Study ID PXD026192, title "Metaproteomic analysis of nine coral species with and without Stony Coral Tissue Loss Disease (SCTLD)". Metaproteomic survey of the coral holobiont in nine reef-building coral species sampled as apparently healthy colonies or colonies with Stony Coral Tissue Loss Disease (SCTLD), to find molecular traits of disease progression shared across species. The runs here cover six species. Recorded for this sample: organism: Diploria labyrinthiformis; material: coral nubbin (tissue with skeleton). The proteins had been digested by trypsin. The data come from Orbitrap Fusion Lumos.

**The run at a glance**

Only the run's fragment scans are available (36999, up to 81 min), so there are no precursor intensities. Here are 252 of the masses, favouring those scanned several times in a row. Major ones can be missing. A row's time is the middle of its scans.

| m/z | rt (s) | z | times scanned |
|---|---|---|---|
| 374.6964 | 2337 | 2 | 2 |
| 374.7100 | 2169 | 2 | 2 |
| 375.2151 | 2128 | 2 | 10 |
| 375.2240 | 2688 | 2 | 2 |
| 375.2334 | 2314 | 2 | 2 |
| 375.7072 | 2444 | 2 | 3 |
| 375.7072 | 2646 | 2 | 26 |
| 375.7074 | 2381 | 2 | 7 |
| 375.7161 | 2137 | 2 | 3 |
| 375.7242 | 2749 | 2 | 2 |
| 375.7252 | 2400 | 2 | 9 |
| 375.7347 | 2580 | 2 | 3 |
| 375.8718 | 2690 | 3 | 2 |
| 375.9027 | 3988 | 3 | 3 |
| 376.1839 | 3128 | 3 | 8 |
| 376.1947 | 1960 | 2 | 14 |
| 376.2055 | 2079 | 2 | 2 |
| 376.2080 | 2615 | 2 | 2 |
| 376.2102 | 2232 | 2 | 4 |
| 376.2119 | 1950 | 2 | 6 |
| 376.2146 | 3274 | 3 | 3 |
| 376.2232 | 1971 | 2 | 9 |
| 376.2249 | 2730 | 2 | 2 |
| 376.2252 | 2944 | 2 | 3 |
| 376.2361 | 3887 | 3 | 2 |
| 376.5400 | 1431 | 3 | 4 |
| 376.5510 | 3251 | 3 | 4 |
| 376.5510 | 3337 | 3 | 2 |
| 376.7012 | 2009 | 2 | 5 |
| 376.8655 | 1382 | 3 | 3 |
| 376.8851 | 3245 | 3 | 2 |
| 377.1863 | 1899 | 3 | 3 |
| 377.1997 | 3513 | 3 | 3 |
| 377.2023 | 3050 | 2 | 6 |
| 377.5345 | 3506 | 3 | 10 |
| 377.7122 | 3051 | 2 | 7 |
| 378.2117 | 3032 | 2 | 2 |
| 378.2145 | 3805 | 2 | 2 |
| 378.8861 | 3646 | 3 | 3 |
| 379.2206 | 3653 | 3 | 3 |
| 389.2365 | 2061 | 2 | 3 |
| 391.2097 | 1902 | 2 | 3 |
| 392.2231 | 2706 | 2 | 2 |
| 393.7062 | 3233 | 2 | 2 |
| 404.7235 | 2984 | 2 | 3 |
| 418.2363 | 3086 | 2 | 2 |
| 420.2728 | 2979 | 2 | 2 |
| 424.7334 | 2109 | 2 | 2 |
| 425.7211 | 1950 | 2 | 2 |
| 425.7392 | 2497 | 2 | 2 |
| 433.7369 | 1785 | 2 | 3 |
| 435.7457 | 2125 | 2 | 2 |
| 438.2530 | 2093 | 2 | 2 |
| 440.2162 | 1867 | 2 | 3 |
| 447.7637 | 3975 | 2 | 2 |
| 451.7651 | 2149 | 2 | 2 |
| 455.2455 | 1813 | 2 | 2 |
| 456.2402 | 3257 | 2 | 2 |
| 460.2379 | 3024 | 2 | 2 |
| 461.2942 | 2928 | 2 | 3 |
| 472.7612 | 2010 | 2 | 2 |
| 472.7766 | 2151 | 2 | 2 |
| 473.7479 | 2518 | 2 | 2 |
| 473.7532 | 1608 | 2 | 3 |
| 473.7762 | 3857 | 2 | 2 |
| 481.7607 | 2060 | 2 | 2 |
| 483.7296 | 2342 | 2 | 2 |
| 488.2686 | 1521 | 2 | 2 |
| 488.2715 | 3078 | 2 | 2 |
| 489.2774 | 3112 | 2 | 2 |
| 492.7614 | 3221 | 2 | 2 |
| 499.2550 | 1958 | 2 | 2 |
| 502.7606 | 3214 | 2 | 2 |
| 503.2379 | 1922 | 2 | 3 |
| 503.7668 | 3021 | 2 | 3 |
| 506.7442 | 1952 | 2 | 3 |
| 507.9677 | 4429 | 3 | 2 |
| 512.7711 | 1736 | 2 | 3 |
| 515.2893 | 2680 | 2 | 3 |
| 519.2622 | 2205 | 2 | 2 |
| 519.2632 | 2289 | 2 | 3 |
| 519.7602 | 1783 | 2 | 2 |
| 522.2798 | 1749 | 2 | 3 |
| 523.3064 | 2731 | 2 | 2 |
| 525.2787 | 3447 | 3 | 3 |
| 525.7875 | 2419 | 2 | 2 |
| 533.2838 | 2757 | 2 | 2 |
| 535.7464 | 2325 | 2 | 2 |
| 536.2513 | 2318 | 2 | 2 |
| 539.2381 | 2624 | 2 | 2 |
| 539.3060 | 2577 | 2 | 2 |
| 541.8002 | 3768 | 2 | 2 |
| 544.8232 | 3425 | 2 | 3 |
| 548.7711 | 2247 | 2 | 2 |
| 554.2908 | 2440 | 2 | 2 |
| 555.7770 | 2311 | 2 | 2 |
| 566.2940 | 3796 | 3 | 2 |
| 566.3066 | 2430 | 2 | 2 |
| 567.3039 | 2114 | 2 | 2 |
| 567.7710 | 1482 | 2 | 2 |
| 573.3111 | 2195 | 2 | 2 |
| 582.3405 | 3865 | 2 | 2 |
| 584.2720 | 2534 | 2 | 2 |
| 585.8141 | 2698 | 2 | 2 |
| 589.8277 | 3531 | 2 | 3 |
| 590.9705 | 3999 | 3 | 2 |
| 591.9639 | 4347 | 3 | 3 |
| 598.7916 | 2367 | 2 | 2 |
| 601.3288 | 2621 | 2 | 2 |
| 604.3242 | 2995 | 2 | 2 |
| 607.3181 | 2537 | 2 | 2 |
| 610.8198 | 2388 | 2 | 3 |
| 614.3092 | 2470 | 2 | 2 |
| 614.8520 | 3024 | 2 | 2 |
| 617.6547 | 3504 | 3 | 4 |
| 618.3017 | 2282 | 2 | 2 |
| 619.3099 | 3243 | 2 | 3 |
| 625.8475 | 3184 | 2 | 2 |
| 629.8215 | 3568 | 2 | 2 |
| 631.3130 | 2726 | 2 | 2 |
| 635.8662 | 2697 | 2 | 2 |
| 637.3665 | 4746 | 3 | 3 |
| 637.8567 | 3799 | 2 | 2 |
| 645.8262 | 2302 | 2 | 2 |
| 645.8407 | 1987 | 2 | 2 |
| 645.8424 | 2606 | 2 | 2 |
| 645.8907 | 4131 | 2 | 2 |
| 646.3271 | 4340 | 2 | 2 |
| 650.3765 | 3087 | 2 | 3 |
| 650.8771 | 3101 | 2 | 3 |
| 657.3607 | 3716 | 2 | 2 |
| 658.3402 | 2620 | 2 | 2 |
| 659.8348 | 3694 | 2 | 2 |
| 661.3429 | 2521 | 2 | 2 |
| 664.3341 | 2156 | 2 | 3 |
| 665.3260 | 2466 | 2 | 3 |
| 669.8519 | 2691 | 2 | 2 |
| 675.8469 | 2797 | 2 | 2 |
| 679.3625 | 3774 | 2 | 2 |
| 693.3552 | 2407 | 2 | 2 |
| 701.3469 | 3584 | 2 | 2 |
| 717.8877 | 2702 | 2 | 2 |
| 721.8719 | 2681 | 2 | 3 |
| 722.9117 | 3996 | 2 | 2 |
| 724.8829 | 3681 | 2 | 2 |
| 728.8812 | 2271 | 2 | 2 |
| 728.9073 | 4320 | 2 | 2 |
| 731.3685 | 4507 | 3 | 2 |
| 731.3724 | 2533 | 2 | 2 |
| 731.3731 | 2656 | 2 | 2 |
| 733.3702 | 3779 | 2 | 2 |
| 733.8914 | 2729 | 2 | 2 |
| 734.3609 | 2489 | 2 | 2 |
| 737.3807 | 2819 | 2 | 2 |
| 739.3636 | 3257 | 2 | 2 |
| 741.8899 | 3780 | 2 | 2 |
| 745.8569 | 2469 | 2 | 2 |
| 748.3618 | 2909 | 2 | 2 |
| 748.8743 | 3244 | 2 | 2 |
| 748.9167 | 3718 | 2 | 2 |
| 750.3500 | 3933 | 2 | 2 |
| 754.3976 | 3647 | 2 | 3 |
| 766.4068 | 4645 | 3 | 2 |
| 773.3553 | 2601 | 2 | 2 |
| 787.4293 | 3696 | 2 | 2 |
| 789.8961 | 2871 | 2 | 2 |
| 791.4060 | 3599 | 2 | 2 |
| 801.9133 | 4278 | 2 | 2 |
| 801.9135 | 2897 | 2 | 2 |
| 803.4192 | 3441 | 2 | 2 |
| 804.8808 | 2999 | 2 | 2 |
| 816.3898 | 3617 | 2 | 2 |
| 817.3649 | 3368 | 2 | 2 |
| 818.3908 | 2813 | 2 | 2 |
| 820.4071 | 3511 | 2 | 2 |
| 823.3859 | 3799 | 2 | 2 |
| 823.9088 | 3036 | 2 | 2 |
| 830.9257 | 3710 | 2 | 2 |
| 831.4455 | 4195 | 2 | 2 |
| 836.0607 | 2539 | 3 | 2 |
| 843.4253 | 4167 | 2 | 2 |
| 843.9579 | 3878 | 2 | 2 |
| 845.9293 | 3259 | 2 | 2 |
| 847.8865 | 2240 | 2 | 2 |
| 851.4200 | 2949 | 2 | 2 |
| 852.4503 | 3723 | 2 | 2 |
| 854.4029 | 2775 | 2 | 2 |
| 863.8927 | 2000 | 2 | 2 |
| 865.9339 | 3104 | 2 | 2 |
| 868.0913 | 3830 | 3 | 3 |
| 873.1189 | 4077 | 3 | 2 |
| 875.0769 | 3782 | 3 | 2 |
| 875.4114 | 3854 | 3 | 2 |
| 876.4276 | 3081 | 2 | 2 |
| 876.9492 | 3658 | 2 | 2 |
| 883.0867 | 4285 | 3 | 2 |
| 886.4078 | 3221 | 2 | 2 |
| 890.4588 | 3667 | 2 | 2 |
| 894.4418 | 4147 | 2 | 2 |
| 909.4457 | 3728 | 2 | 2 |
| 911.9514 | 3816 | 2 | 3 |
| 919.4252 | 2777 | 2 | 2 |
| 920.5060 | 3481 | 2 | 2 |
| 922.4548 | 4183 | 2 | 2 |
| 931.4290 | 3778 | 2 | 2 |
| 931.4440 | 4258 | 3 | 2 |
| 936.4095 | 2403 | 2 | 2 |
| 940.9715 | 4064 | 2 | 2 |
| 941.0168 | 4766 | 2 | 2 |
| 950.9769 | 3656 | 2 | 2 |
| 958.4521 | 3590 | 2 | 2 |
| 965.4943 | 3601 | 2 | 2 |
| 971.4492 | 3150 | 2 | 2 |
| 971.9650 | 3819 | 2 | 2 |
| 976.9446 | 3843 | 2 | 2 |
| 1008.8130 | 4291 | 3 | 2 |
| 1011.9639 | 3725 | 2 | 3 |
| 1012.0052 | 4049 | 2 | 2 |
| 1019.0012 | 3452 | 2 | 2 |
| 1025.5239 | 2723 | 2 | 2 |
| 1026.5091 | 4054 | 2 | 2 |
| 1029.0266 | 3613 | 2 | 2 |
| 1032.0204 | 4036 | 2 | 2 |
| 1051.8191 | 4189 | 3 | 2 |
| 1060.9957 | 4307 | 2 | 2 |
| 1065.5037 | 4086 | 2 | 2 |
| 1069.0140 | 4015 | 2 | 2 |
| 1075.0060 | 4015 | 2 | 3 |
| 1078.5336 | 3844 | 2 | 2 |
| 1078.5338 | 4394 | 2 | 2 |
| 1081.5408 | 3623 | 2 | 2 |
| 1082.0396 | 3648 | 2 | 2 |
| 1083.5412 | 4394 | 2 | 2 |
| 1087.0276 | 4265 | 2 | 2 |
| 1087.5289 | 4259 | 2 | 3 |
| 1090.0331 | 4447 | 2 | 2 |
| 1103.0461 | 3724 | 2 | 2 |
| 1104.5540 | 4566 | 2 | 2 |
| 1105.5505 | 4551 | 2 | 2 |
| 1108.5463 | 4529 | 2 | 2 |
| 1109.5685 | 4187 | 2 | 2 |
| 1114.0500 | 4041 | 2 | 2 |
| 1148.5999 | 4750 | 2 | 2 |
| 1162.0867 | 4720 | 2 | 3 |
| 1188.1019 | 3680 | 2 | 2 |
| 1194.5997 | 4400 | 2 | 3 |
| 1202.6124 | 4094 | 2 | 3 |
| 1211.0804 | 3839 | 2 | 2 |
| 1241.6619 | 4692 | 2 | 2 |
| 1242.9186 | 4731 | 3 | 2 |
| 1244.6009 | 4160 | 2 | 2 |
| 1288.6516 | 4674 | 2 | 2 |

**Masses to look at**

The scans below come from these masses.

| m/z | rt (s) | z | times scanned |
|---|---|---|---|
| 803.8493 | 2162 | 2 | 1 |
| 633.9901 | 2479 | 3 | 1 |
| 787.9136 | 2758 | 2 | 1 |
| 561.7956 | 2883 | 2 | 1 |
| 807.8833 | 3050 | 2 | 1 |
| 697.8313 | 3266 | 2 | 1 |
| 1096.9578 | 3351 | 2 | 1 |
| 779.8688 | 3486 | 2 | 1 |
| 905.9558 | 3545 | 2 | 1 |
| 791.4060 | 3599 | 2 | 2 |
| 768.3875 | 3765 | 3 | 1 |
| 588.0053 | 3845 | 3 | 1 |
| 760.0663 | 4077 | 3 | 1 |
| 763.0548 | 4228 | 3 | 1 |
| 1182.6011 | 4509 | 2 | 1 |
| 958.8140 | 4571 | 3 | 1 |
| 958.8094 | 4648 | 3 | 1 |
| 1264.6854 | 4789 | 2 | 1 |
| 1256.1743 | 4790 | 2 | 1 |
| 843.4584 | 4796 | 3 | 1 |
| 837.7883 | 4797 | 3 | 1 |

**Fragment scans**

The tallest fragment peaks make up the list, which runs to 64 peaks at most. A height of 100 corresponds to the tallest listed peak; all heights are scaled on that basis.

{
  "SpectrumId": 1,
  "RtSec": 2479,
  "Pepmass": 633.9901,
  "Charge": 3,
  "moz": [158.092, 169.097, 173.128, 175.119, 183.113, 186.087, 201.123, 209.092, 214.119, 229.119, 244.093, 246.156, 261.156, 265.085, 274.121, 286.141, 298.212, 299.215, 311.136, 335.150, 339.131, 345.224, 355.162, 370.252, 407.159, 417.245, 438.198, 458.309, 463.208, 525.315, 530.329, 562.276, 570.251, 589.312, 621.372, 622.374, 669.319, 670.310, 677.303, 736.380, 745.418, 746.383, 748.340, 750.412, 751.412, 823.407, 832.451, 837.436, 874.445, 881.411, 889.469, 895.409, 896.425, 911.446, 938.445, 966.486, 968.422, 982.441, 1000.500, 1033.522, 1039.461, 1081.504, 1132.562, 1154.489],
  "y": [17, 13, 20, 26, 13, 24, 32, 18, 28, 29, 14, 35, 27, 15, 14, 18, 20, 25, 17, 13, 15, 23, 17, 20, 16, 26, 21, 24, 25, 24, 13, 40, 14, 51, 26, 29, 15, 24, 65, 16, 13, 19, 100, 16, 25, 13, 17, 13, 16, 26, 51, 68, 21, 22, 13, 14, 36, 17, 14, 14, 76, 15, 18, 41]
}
Matches: {"VNPDGSVVDQGSTNLGVNK": "strong"}
Peak labels:
- 214.119: b2
- 261.156: y2
- 417.245: y4
- 530.329: y5
- 570.251: b6
- 669.319: b7
- 745.418: y7
- 832.451: y8
- 889.469: y9
- 1000.500: y10-NH3
- 1132.562: y11

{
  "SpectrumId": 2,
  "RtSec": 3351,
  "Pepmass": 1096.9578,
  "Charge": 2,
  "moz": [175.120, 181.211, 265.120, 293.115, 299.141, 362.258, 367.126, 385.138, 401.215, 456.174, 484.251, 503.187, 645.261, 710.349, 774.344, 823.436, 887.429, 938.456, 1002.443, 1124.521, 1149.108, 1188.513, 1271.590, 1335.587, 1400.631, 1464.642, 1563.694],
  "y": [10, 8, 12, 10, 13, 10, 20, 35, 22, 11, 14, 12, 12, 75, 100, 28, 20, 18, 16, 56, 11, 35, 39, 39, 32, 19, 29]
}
Matches: {"EDGTYYEFGEDIPEM[+15.9949]PER": "strong"}
Peak labels:
- 175.120: y1
- 265.120: int(TY)
- 293.115: int(YE)
- 385.138: b4-H2O
- 401.215: y3
- 456.174: int(YYE)
- 484.251: y4-CH4SO
- 710.349: y6-CH4SO
- 774.344: y6
- 887.429: y7
- 938.456: y8-CH4SO
- 1002.443: y8
- 1124.521: y10-CH4SO
- 1188.513: y10
- 1271.590: y11-CH4SO
- 1335.587: y11
- 1400.631: y12-CH4SO
- 1464.642: y12
- 1563.694: y13-CH4SO

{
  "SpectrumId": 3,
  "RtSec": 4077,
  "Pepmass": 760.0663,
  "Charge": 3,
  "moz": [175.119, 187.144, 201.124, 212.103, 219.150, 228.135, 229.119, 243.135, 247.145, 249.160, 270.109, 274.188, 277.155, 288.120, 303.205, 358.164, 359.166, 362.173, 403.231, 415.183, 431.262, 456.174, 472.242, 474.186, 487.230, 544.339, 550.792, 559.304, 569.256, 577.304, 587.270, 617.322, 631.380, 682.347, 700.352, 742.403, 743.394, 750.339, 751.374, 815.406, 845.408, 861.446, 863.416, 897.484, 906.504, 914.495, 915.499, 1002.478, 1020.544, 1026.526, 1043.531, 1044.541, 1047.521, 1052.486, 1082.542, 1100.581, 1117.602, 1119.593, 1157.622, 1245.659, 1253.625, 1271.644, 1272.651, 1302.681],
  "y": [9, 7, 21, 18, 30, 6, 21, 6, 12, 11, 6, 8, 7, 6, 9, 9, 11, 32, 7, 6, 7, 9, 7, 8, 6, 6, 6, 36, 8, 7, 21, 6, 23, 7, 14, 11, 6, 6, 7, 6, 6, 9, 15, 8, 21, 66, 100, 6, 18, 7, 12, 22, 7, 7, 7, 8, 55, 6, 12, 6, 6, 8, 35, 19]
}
Matches: no reliable match

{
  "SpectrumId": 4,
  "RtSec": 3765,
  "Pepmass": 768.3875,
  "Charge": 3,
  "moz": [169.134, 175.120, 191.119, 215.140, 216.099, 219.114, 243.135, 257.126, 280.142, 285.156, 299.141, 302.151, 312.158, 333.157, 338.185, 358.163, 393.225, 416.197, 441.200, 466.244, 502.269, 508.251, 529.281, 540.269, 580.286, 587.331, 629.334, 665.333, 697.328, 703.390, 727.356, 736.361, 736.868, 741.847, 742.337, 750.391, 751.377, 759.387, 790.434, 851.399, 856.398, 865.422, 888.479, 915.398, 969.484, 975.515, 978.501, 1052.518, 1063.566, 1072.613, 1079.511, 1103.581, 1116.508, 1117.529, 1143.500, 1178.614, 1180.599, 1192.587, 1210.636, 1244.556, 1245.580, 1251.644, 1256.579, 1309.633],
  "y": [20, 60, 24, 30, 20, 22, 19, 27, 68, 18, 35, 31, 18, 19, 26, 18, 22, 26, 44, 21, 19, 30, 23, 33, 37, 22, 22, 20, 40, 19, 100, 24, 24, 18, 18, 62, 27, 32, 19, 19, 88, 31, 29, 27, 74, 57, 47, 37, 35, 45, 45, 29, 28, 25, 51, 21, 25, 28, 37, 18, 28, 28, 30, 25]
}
Matches: {"FANTLVGVQQEM[+15.9949]LEFNQYR": "strong"}
Peak labels:
- 175.120: y1
- 191.119: a2
- 219.114: b2
- 285.156: int(GVQ)
- 333.157: b3
- 338.185: y2
- 416.197: b4-H2O
- 466.244: y3
- 529.281: b5-H2O
- 580.286: y4
- 629.334: b6-NH3
- 727.356: y5
- 742.337: y11-H2O++
- 856.398: y6
- 969.484: y7
- 1052.518: y8-CH4SO

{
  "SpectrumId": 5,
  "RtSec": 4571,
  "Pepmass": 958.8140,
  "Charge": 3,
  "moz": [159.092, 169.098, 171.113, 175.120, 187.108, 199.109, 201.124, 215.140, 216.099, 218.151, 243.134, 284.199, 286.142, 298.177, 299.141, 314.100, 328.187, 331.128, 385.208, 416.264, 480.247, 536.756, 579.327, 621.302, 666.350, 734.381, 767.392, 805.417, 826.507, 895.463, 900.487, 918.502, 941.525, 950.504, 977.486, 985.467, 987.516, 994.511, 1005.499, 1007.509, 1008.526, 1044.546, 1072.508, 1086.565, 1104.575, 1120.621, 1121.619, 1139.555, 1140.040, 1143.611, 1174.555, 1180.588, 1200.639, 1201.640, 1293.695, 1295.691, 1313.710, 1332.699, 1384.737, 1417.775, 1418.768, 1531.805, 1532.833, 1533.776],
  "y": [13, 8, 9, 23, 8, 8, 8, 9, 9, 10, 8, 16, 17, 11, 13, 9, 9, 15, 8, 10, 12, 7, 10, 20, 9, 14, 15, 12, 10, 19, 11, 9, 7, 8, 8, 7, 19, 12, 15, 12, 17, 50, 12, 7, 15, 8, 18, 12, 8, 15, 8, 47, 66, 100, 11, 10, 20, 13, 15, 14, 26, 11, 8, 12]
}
Matches: {"GVLGYTEDAVVSQDFIGEVQTSVFDAK": "strong"}
Peak labels:
- 201.124: y2-NH3
- 218.151: y2
- 480.247: y4
- 579.327: y5
- 666.350: y6
- 767.392: y7
- 895.463: y8
- 977.486: y9-NH3
- 994.511: y9
- 1005.499: b10
- 1086.565: b11-H2O
- 1104.575: b11
- 1180.588: y11
- 1293.695: y12

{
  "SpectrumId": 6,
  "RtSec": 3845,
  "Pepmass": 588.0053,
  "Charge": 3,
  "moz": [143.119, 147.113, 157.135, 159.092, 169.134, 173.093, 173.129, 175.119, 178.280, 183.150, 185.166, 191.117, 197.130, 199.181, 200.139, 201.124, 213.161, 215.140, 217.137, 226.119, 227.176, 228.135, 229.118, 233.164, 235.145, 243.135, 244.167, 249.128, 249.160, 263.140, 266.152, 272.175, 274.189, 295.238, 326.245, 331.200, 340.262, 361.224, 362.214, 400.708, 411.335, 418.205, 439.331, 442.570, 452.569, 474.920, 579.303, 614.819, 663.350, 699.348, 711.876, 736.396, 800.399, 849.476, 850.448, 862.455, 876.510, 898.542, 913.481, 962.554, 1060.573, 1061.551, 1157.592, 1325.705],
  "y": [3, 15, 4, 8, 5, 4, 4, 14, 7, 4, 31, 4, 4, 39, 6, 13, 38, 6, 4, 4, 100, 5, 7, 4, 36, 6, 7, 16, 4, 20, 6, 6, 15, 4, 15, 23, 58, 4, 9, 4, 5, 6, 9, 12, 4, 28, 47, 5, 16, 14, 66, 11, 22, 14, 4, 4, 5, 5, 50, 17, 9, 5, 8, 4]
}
Matches: {"IIIPPAPPKPDFDVSR": "very strong"}
Peak labels:
- 175.119: y1
- 199.181: a2
- 227.176: b2
- 266.152: int(PPA)
- 340.262: b3
- 361.224: y3
- 418.205: y7++
- 474.920: y13+++
- 579.303: y10++
- 614.819: y11++
- 663.350: y12++
- 711.876: y13++
- 1157.592: y10
- 1325.705: y12

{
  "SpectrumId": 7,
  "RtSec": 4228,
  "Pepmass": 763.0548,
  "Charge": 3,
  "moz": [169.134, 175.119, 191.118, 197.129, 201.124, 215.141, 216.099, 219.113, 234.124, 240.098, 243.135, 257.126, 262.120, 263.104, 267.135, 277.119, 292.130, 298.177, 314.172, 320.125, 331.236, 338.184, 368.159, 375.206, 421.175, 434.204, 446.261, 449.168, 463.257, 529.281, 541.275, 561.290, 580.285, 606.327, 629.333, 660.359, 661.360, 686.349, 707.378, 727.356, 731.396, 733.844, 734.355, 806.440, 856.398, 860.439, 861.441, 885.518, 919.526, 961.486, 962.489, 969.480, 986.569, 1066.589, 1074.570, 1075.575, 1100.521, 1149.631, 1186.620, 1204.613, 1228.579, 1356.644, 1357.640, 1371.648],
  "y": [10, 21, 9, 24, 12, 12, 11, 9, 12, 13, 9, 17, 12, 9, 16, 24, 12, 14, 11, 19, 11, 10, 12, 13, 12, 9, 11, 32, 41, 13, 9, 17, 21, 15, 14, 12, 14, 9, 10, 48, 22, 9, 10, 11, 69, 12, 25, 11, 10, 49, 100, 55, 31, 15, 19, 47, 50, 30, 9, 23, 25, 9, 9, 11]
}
Compared with scan 4, this peptide measures about 16.00 Da lighter. Shared peaks include scan 4's b2, y1, y2, y4, y5, y6 and y7.
Matches: {"FANTLVGVQQEMLEFNQYR": "strong"}
Peak labels:
- 175.119: y1
- 191.118: a2
- 219.113: b2
- 338.184: y2
- 434.204: b4
- 529.281: b5-H2O
- 580.285: y4
- 629.333: b6-NH3
- 686.349: b7-NH3
- 727.356: y5
- 856.398: y6
- 969.480: y7
- 1100.521: y8

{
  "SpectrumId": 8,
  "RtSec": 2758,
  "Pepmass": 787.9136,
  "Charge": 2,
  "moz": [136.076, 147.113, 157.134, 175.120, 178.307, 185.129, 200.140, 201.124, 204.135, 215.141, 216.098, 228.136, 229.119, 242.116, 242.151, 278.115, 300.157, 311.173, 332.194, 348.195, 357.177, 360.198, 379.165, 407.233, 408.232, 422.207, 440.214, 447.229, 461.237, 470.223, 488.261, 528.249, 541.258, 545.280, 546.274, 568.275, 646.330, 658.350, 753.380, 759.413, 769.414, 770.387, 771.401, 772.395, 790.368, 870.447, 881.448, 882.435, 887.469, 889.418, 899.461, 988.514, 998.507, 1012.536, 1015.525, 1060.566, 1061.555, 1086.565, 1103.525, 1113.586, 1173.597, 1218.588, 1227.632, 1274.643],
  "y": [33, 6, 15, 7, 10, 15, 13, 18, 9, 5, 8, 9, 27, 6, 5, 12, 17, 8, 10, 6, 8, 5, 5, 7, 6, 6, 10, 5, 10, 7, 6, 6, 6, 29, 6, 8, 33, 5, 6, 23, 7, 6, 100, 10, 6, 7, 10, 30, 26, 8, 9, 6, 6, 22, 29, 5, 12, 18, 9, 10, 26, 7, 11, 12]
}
Matches: {"ALYNSLQPNIEQGK": "very strong"}
Peak labels:
- 136.076: imm. Y
- 147.113: y1
- 157.134: a2
- 185.129: b2
- 204.135: y2
- 332.194: y3
- 348.195: b3
- 357.177: int(NIE)
- 461.237: y4
- 772.395: b7-H2O
- 870.447: b8-NH3
- 887.469: b8
- 1113.586: y10
- 1227.632: y11

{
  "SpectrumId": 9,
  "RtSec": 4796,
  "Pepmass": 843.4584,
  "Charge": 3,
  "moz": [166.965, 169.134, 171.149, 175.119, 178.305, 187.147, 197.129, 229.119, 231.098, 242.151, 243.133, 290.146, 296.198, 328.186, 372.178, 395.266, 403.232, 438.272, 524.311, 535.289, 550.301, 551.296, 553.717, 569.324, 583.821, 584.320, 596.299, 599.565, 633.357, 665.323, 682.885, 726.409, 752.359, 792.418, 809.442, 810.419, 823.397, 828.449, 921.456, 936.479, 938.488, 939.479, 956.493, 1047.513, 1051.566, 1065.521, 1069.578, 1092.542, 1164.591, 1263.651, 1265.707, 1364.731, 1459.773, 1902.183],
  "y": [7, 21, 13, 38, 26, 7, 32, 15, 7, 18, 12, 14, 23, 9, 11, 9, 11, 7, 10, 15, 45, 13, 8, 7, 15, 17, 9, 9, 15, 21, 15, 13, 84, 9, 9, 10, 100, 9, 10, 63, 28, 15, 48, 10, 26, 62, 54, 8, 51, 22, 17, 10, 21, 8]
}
Matches: {"QLLEELTELPVVVELASDFLDR": "very strong"}
Peak labels:
- 169.134: int(PV-CO)
- 175.119: y1
- 197.129: int(PV)
- 229.119: int(VE)
- 231.098: int(TE)
- 242.151: b2
- 243.133: int(LE)
- 290.146: y2
- 296.198: int(PVV)
- 328.186: int(VVE)
- 372.178: int(LEE)
- 395.266: int(PVVV)
- 403.232: y3
- 524.311: int(PVVVE)
- 550.301: y4
- 596.299: b5-NH3
- 665.323: y5
- 726.409: b6
- 752.359: y6
- 809.442: b7-H2O
- 810.419: b7-NH3
- 823.397: y7
- 936.479: y8
- 938.488: b8-H2O
- 939.479: b8-NH3
- 956.493: b8
- 1047.513: y9-H2O
- 1051.566: b9-H2O
- 1065.521: y9
- 1069.578: b9
- 1164.591: y10
- 1263.651: y11
- 1265.707: b11
- 1459.773: y13

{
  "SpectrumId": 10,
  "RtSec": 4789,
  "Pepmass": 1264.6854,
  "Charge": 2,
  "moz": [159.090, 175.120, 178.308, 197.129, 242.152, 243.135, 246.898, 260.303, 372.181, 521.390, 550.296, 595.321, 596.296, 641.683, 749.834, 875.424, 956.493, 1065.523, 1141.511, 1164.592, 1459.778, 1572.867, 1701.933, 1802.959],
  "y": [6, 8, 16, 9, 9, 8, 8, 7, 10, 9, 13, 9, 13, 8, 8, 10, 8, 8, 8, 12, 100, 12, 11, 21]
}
The same neutral mass as scan 9, in a different charge state and at about the same time. Shared peaks include that scan's b2, b8, y1, y4, y9, y10 and y13.
Matches: {"QLLEELTELPVVVELASDFLDR": "strong"}
Peak labels:
- 175.120: y1
- 197.129: int(PV)
- 242.152: b2
- 243.135: int(LE)
- 550.296: y4
- 596.296: b5-NH3
- 956.493: b8
- 1065.523: y9
- 1164.592: y10
- 1459.778: y13
- 1572.867: y14
- 1802.959: y16

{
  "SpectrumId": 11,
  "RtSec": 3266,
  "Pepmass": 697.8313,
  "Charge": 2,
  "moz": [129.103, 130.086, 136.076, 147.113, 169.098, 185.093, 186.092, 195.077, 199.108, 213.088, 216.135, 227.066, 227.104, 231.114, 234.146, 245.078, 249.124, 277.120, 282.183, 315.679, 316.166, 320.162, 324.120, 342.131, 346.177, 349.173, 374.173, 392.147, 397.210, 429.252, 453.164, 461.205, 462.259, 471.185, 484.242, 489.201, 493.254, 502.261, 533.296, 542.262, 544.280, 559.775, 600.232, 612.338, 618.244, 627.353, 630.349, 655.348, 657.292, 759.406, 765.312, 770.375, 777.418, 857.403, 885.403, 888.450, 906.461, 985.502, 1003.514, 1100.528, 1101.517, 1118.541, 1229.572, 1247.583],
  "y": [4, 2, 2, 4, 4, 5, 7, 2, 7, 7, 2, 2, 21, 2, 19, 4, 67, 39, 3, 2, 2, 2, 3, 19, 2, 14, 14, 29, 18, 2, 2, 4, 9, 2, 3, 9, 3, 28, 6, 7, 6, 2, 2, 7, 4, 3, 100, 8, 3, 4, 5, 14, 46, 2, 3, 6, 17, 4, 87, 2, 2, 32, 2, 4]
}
Matches: {"FEDPEFPAIDSK": "very strong"}
Peak labels:
- 129.103: y1-H2O
- 130.086: y1-NH3
- 147.113: y1
- 169.098: int(PA)
- 185.093: int(DP-CO)
- 199.108: int(PE-CO)
- 213.088: int(DP)
- 216.135: y2-H2O
- 227.066: int(ED-H2O)
- 227.104: int(PE)
- 234.146: y2
- 245.078: int(ED)
- 249.124: a2
- 277.120: b2
- 282.183: int(PAI)
- 315.679: y6++
- 316.166: int(FPA)
- 324.120: int(EDP-H2O)
- 342.131: int(EDP)
- 349.173: y3
- 374.173: int(PEF)
- 392.147: b3
- 397.210: int(PAID)
- 429.252: int(FPAI)
- 461.205: a4
- 462.259: y4
- 471.185: b4-H2O
- 484.242: int(PAIDS)
- 489.201: b4
- 493.254: y9-H2O++
- 502.261: y9++
- 533.296: y5
- 542.262: int(PEFPA)
- 559.775: y10++
- 600.232: b5-H2O
- 612.338: y6-H2O
- 618.244: b5
- 630.349: y6
- 655.348: int(PEFPAI)
- 759.406: y7-H2O
- 765.312: b6
- 777.418: y7
- 888.450: y8-H2O
- 906.461: y8
- 985.502: y9-H2O
- 1003.514: y9
- 1100.528: y10-H2O
- 1101.517: y10-NH3
- 1118.541: y10
- 1229.572: y11-H2O
- 1247.583: y11

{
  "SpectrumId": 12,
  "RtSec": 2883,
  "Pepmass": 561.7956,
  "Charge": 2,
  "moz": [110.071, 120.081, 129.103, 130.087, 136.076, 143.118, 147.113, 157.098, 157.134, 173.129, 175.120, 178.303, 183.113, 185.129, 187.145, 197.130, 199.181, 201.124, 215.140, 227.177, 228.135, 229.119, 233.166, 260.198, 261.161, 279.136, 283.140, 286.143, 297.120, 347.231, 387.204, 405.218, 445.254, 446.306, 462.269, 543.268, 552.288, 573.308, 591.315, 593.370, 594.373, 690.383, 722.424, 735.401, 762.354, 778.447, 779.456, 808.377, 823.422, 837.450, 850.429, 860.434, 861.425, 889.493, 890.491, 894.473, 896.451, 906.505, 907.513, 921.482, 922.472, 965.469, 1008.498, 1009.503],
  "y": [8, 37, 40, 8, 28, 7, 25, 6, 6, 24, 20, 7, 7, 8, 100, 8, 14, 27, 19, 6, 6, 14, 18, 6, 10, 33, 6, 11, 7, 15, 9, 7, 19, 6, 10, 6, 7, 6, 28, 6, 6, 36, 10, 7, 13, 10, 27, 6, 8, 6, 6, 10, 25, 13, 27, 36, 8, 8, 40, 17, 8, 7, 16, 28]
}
Matches: {"LDGFVESVTR": "very strong"}
Peak labels:
- 120.081: imm. F
- 175.120: y1
- 201.124: a2
- 229.119: b2
- 286.143: b3
- 462.269: y4
- 573.308: y5-H2O
- 591.315: y5
- 690.383: y6
- 837.450: y7
- 894.473: y8
- 1009.503: y9

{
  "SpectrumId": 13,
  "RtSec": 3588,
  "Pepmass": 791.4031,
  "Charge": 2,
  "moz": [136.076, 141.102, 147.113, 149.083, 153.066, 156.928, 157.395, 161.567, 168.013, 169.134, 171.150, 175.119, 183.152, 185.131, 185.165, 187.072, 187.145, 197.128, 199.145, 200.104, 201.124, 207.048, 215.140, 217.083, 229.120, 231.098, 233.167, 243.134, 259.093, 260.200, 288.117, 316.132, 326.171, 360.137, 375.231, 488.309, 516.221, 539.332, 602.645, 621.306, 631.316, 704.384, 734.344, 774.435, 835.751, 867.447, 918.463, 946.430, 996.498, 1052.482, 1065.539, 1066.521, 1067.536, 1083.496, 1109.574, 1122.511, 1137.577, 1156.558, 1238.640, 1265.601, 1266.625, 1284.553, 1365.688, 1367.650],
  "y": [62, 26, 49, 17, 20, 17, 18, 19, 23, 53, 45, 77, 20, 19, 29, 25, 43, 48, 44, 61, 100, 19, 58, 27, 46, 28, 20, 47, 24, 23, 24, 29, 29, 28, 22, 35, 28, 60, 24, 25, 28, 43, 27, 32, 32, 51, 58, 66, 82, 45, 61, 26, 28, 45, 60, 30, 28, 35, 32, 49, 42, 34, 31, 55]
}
Matches: {"LTEELEYTDLLDK": "very strong"}
Peak labels:
- 136.076: imm. Y
- 147.113: y1
- 187.145: a2
- 197.128: b2-H2O
- 215.140: b2
- 326.171: b3-H2O
- 488.309: y4
- 704.384: y6
- 867.447: y7
- 996.498: y8
- 1109.574: y9
- 1367.650: y11

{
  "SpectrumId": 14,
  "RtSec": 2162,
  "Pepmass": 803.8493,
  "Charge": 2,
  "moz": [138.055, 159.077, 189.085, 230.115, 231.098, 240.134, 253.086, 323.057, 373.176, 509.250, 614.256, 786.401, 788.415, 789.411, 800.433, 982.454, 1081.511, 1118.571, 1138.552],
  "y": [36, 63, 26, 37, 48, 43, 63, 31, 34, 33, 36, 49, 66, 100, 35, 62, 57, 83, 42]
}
Matches: {"TGANPGFHEAVGDTM[+15.9949]S": "moderate"}
Peak labels:
- 159.077: b2
- 230.115: b3
- 253.086: y2
- 373.176: int(VGDT)
- 982.454: b10
- 1081.511: b11

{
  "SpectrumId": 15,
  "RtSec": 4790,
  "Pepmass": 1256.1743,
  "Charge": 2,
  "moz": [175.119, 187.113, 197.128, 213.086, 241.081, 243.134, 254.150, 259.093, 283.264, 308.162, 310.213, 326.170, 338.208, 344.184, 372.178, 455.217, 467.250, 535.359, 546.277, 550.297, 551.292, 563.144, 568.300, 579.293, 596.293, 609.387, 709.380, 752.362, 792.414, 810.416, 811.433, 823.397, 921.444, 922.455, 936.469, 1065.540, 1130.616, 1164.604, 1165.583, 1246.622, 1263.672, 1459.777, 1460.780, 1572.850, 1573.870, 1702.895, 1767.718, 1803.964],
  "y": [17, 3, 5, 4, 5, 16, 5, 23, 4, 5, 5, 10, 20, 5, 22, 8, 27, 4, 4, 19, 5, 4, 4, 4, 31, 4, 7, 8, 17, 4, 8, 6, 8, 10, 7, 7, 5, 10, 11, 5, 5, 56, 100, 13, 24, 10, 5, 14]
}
Against scan 9, the neutral mass is about 17.02 Da lighter. Shared peaks include scan 9's y4, y6, y7, y8, y9, y10, y11 and y13. Shifted by that mass: scan 9's b6 to 709.380.
Matches: {"[-17.0265]-QLLEELTELPVVVELASDFLDR": "very strong"}
Peak labels:
- 175.119: y1
- 197.128: a2
- 241.081: int(EE-H2O)
- 243.134: int(LE)
- 259.093: int(EE)
- 310.213: a3
- 326.170: int(ELT-H2O)
- 338.208: b3
- 344.184: int(ELT)
- 372.178: int(LEE)
- 467.250: b4
- 550.297: y4
- 568.300: a5
- 596.293: b5
- 709.380: b6
- 752.362: y6
- 792.414: b7-H2O
- 810.416: b7
- 823.397: y7
- 921.444: b8-H2O
- 922.455: b8-NH3
- 936.469: y8
- 1065.540: y9
- 1164.604: y10
- 1246.622: y11-NH3
- 1263.672: y11
- 1459.777: y13
- 1572.850: y14

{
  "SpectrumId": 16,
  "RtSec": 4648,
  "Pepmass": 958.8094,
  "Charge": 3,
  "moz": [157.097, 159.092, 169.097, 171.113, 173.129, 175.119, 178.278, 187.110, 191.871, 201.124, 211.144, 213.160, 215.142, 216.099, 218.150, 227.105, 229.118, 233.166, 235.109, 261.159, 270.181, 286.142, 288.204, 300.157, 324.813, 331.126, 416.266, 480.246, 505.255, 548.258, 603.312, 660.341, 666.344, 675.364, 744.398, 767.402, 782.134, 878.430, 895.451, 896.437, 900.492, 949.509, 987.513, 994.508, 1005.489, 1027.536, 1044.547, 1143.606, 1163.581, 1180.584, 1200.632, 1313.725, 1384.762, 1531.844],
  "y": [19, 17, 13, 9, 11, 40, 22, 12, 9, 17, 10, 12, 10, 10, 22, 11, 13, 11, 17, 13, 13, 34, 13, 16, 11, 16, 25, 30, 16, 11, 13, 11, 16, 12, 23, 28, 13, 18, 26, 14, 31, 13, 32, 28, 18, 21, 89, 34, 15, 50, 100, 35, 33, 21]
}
Same precursor as scan 5. Shared peaks include scan 5's b10, y2, y4, y6, y7, y8 and y11.
Matches: {"GVLGYTEDAVVSQDFIGEVQTSVFDAK": "strong"}
Peak labels:
- 157.097: b2
- 201.124: y2-NH3
- 218.150: y2
- 270.181: b3
- 286.142: int(DAV)
- 300.157: int(IGE)
- 331.126: int(SQD)
- 480.246: y4
- 666.344: y6
- 767.402: y7
- 878.430: y8-NH3
- 895.451: y8
- 1005.489: b10
- 1180.584: y11

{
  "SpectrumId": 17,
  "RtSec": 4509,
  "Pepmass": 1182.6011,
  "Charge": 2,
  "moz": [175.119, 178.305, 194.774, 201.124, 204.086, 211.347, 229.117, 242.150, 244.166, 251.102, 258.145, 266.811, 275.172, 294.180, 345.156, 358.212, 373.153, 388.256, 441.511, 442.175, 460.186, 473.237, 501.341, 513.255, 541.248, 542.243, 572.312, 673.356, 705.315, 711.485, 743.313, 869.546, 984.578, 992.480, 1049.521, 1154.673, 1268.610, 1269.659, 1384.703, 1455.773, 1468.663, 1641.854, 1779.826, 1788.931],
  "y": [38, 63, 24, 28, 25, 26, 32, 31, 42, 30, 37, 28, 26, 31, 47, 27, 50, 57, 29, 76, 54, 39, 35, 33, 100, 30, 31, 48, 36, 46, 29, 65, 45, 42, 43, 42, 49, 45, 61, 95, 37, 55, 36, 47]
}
Matches: {"QGGFSVFWADDGLDTGPILLQK": "strong"}
Peak labels:
- 258.145: y2-NH3
- 275.172: y2
- 373.153: b4-NH3
- 388.256: y3
- 460.186: b5-NH3
- 501.341: y4
- 711.485: y6
- 869.546: y8
- 984.578: y9
- 1154.673: y11
- 1455.773: y14
- 1641.854: y15
- 1788.931: y16

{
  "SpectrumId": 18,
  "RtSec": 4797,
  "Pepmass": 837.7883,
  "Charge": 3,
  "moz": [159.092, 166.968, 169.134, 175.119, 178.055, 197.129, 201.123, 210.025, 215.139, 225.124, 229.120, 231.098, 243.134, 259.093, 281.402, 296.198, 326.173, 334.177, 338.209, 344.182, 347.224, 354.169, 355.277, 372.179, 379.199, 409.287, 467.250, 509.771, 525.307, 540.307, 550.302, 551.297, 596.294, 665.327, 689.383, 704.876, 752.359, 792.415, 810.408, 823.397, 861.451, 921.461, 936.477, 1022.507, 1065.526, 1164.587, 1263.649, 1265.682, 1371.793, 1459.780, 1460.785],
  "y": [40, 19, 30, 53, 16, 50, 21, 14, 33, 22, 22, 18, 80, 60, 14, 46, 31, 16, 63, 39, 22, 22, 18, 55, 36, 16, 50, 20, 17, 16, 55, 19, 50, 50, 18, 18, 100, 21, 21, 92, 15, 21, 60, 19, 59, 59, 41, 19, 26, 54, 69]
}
Same neutral mass as scan 15, in a different charge state and at about the same time. The peaks in common include that scan's y4, y6, y7, y8, y9, y10, y11 and y13.
Matches: {"[-17.0265]-QLLEELTELPVVVELASDFLDR": "strong"}
Peak labels:
- 175.119: y1
- 197.129: a2
- 201.123: int(VE-CO)
- 215.139: int(LT)
- 225.124: b2
- 229.120: int(VE)
- 231.098: int(TE)
- 243.134: int(LE)
- 259.093: int(EE)
- 296.198: int(PVV)
- 326.173: int(ELT-H2O)
- 338.209: b3
- 344.182: int(ELT)
- 354.169: int(LEE-H2O)
- 372.179: int(LEE)
- 467.250: b4
- 550.302: y4
- 596.294: b5
- 665.327: y5
- 752.359: y6
- 792.415: b7-H2O
- 823.397: y7
- 921.461: b8-H2O
- 936.477: y8
- 1065.526: y9
- 1164.587: y10
- 1263.649: y11
- 1459.780: y13
- 1460.785: y13 isotope

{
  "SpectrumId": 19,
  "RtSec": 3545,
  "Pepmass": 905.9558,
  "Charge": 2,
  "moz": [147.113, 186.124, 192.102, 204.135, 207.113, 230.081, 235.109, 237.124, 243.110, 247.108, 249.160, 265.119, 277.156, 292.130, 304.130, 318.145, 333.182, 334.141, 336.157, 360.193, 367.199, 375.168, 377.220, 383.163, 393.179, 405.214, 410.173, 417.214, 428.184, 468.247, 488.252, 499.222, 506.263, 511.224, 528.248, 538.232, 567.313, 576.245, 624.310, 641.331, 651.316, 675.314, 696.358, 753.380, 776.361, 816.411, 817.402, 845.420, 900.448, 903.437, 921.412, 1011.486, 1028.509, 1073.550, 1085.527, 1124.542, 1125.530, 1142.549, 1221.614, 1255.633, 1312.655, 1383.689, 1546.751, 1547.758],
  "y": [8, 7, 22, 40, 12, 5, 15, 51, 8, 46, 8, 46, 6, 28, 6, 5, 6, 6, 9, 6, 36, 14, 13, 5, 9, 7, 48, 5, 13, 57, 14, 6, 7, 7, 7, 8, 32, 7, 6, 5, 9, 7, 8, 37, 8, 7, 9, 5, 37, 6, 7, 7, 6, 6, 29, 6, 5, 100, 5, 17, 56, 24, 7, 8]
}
Matches: {"YTYAGLGGKFGEVTYGK": "very strong"}
Peak labels:
- 147.113: y1
- 186.124: y2-H2O
- 204.135: y2
- 207.113: int(YA-CO)
- 235.109: int(YA)
- 237.124: a2
- 247.108: b2-H2O
- 265.119: b2
- 292.130: int(YAG)
- 318.145: int(TYA-H2O)
- 334.141: int(FGE)
- 336.157: int(TYA)
- 367.199: y3
- 393.179: int(TYAG)
- 405.214: int(YAGL)
- 410.173: b3-H2O
- 428.184: b3
- 468.247: y4
- 499.222: b4
- 506.263: y9-NH3++
- 538.232: b5-H2O
- 567.313: y5
- 651.316: b6-H2O
- 696.358: y6
- 753.380: y7
- 900.448: y8

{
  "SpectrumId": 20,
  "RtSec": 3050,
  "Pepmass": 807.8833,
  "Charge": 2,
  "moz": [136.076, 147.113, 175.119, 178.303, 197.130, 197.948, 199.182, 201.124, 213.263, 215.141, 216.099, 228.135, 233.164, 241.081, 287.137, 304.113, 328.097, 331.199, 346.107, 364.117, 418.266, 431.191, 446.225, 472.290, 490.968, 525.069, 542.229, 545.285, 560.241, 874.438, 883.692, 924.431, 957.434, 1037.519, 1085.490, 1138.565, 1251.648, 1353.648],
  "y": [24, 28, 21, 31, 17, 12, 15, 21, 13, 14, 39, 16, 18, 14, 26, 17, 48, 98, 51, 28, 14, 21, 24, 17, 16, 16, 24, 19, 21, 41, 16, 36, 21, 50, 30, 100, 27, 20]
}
Matches: {"ESM[+15.9949]ITLDYTVDPSK": "very strong"}
Peak labels:
- 136.076: imm. Y
- 147.113: y1
- 197.130: int(IT-H2O)
- 201.124: int(TV)
- 215.141: int(IT)
- 331.199: y3
- 346.107: b3-H2O
- 364.117: b3
- 446.225: y4
- 560.241: b5-H2O
- 924.431: y8
- 1037.519: y9
- 1138.565: y10
- 1251.648: y11

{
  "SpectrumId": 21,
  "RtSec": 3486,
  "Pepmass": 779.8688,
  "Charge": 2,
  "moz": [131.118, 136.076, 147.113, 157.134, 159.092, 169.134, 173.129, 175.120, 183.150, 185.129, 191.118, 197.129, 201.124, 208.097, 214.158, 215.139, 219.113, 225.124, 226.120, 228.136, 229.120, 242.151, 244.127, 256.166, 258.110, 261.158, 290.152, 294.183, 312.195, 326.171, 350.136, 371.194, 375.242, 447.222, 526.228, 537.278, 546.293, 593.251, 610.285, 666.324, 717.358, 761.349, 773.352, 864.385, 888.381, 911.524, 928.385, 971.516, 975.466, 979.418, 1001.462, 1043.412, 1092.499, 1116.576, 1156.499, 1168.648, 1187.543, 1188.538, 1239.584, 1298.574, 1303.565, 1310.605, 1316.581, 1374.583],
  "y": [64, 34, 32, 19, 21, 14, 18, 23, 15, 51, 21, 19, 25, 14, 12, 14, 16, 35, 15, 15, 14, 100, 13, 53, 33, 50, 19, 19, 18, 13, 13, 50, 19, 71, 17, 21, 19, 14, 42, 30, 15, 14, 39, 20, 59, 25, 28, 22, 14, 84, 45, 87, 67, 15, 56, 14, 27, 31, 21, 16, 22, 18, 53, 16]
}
Matches: {"LAAFLDM[+15.9949]DESQFR": "very strong"}
Peak labels:
- 157.134: a2
- 175.120: y1
- 185.129: b2
- 256.166: b3
- 290.152: int(AAF)
- 447.222: int(AFLD)
- 537.278: y4
- 666.324: y5
- 864.385: y7-CH4SO
- 928.385: y7
- 979.418: y8-CH4SO
- 1043.412: y8
- 1092.499: y9-CH4SO
- 1156.499: y9
- 1303.565: y10
- 1310.605: y11-CH4SO

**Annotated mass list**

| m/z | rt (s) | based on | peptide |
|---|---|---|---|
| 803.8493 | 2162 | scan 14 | TGANPGFHEAVGDTM[+15.9949]S (uncertain) |
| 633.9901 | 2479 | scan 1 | VNPDGSVVDQGSTNLGVNK |
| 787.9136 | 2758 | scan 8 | ALYNSLQPNIEQGK |
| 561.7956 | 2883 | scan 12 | LDGFVESVTR |
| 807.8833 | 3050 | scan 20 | ESM[+15.9949]ITLDYTVDPSK |
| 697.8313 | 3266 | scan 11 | FEDPEFPAIDSK |
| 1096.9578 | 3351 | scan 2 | EDGTYYEFGEDIPEM[+15.9949]PER |
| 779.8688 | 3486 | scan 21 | LAAFLDM[+15.9949]DESQFR |
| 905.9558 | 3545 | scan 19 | YTYAGLGGKFGEVTYGK |
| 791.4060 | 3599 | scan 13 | LTEELEYTDLLDK |
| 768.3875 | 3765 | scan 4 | FANTLVGVQQEM[+15.9949]LEFNQYR |
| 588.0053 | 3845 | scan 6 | IIIPPAPPKPDFDVSR |
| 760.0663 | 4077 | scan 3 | unknown |
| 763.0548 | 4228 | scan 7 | FANTLVGVQQEMLEFNQYR |
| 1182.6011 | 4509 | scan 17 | QGGFSVFWADDGLDTGPILLQK |
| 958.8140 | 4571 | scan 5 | GVLGYTEDAVVSQDFIGEVQTSVFDAK |
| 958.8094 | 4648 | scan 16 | GVLGYTEDAVVSQDFIGEVQTSVFDAK |
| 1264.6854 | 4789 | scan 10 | QLLEELTELPVVVELASDFLDR |
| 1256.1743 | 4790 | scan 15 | [-17.0265]-QLLEELTELPVVVELASDFLDR |
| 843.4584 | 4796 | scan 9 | QLLEELTELPVVVELASDFLDR |
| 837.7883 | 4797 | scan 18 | [-17.0265]-QLLEELTELPVVVELASDFLDR |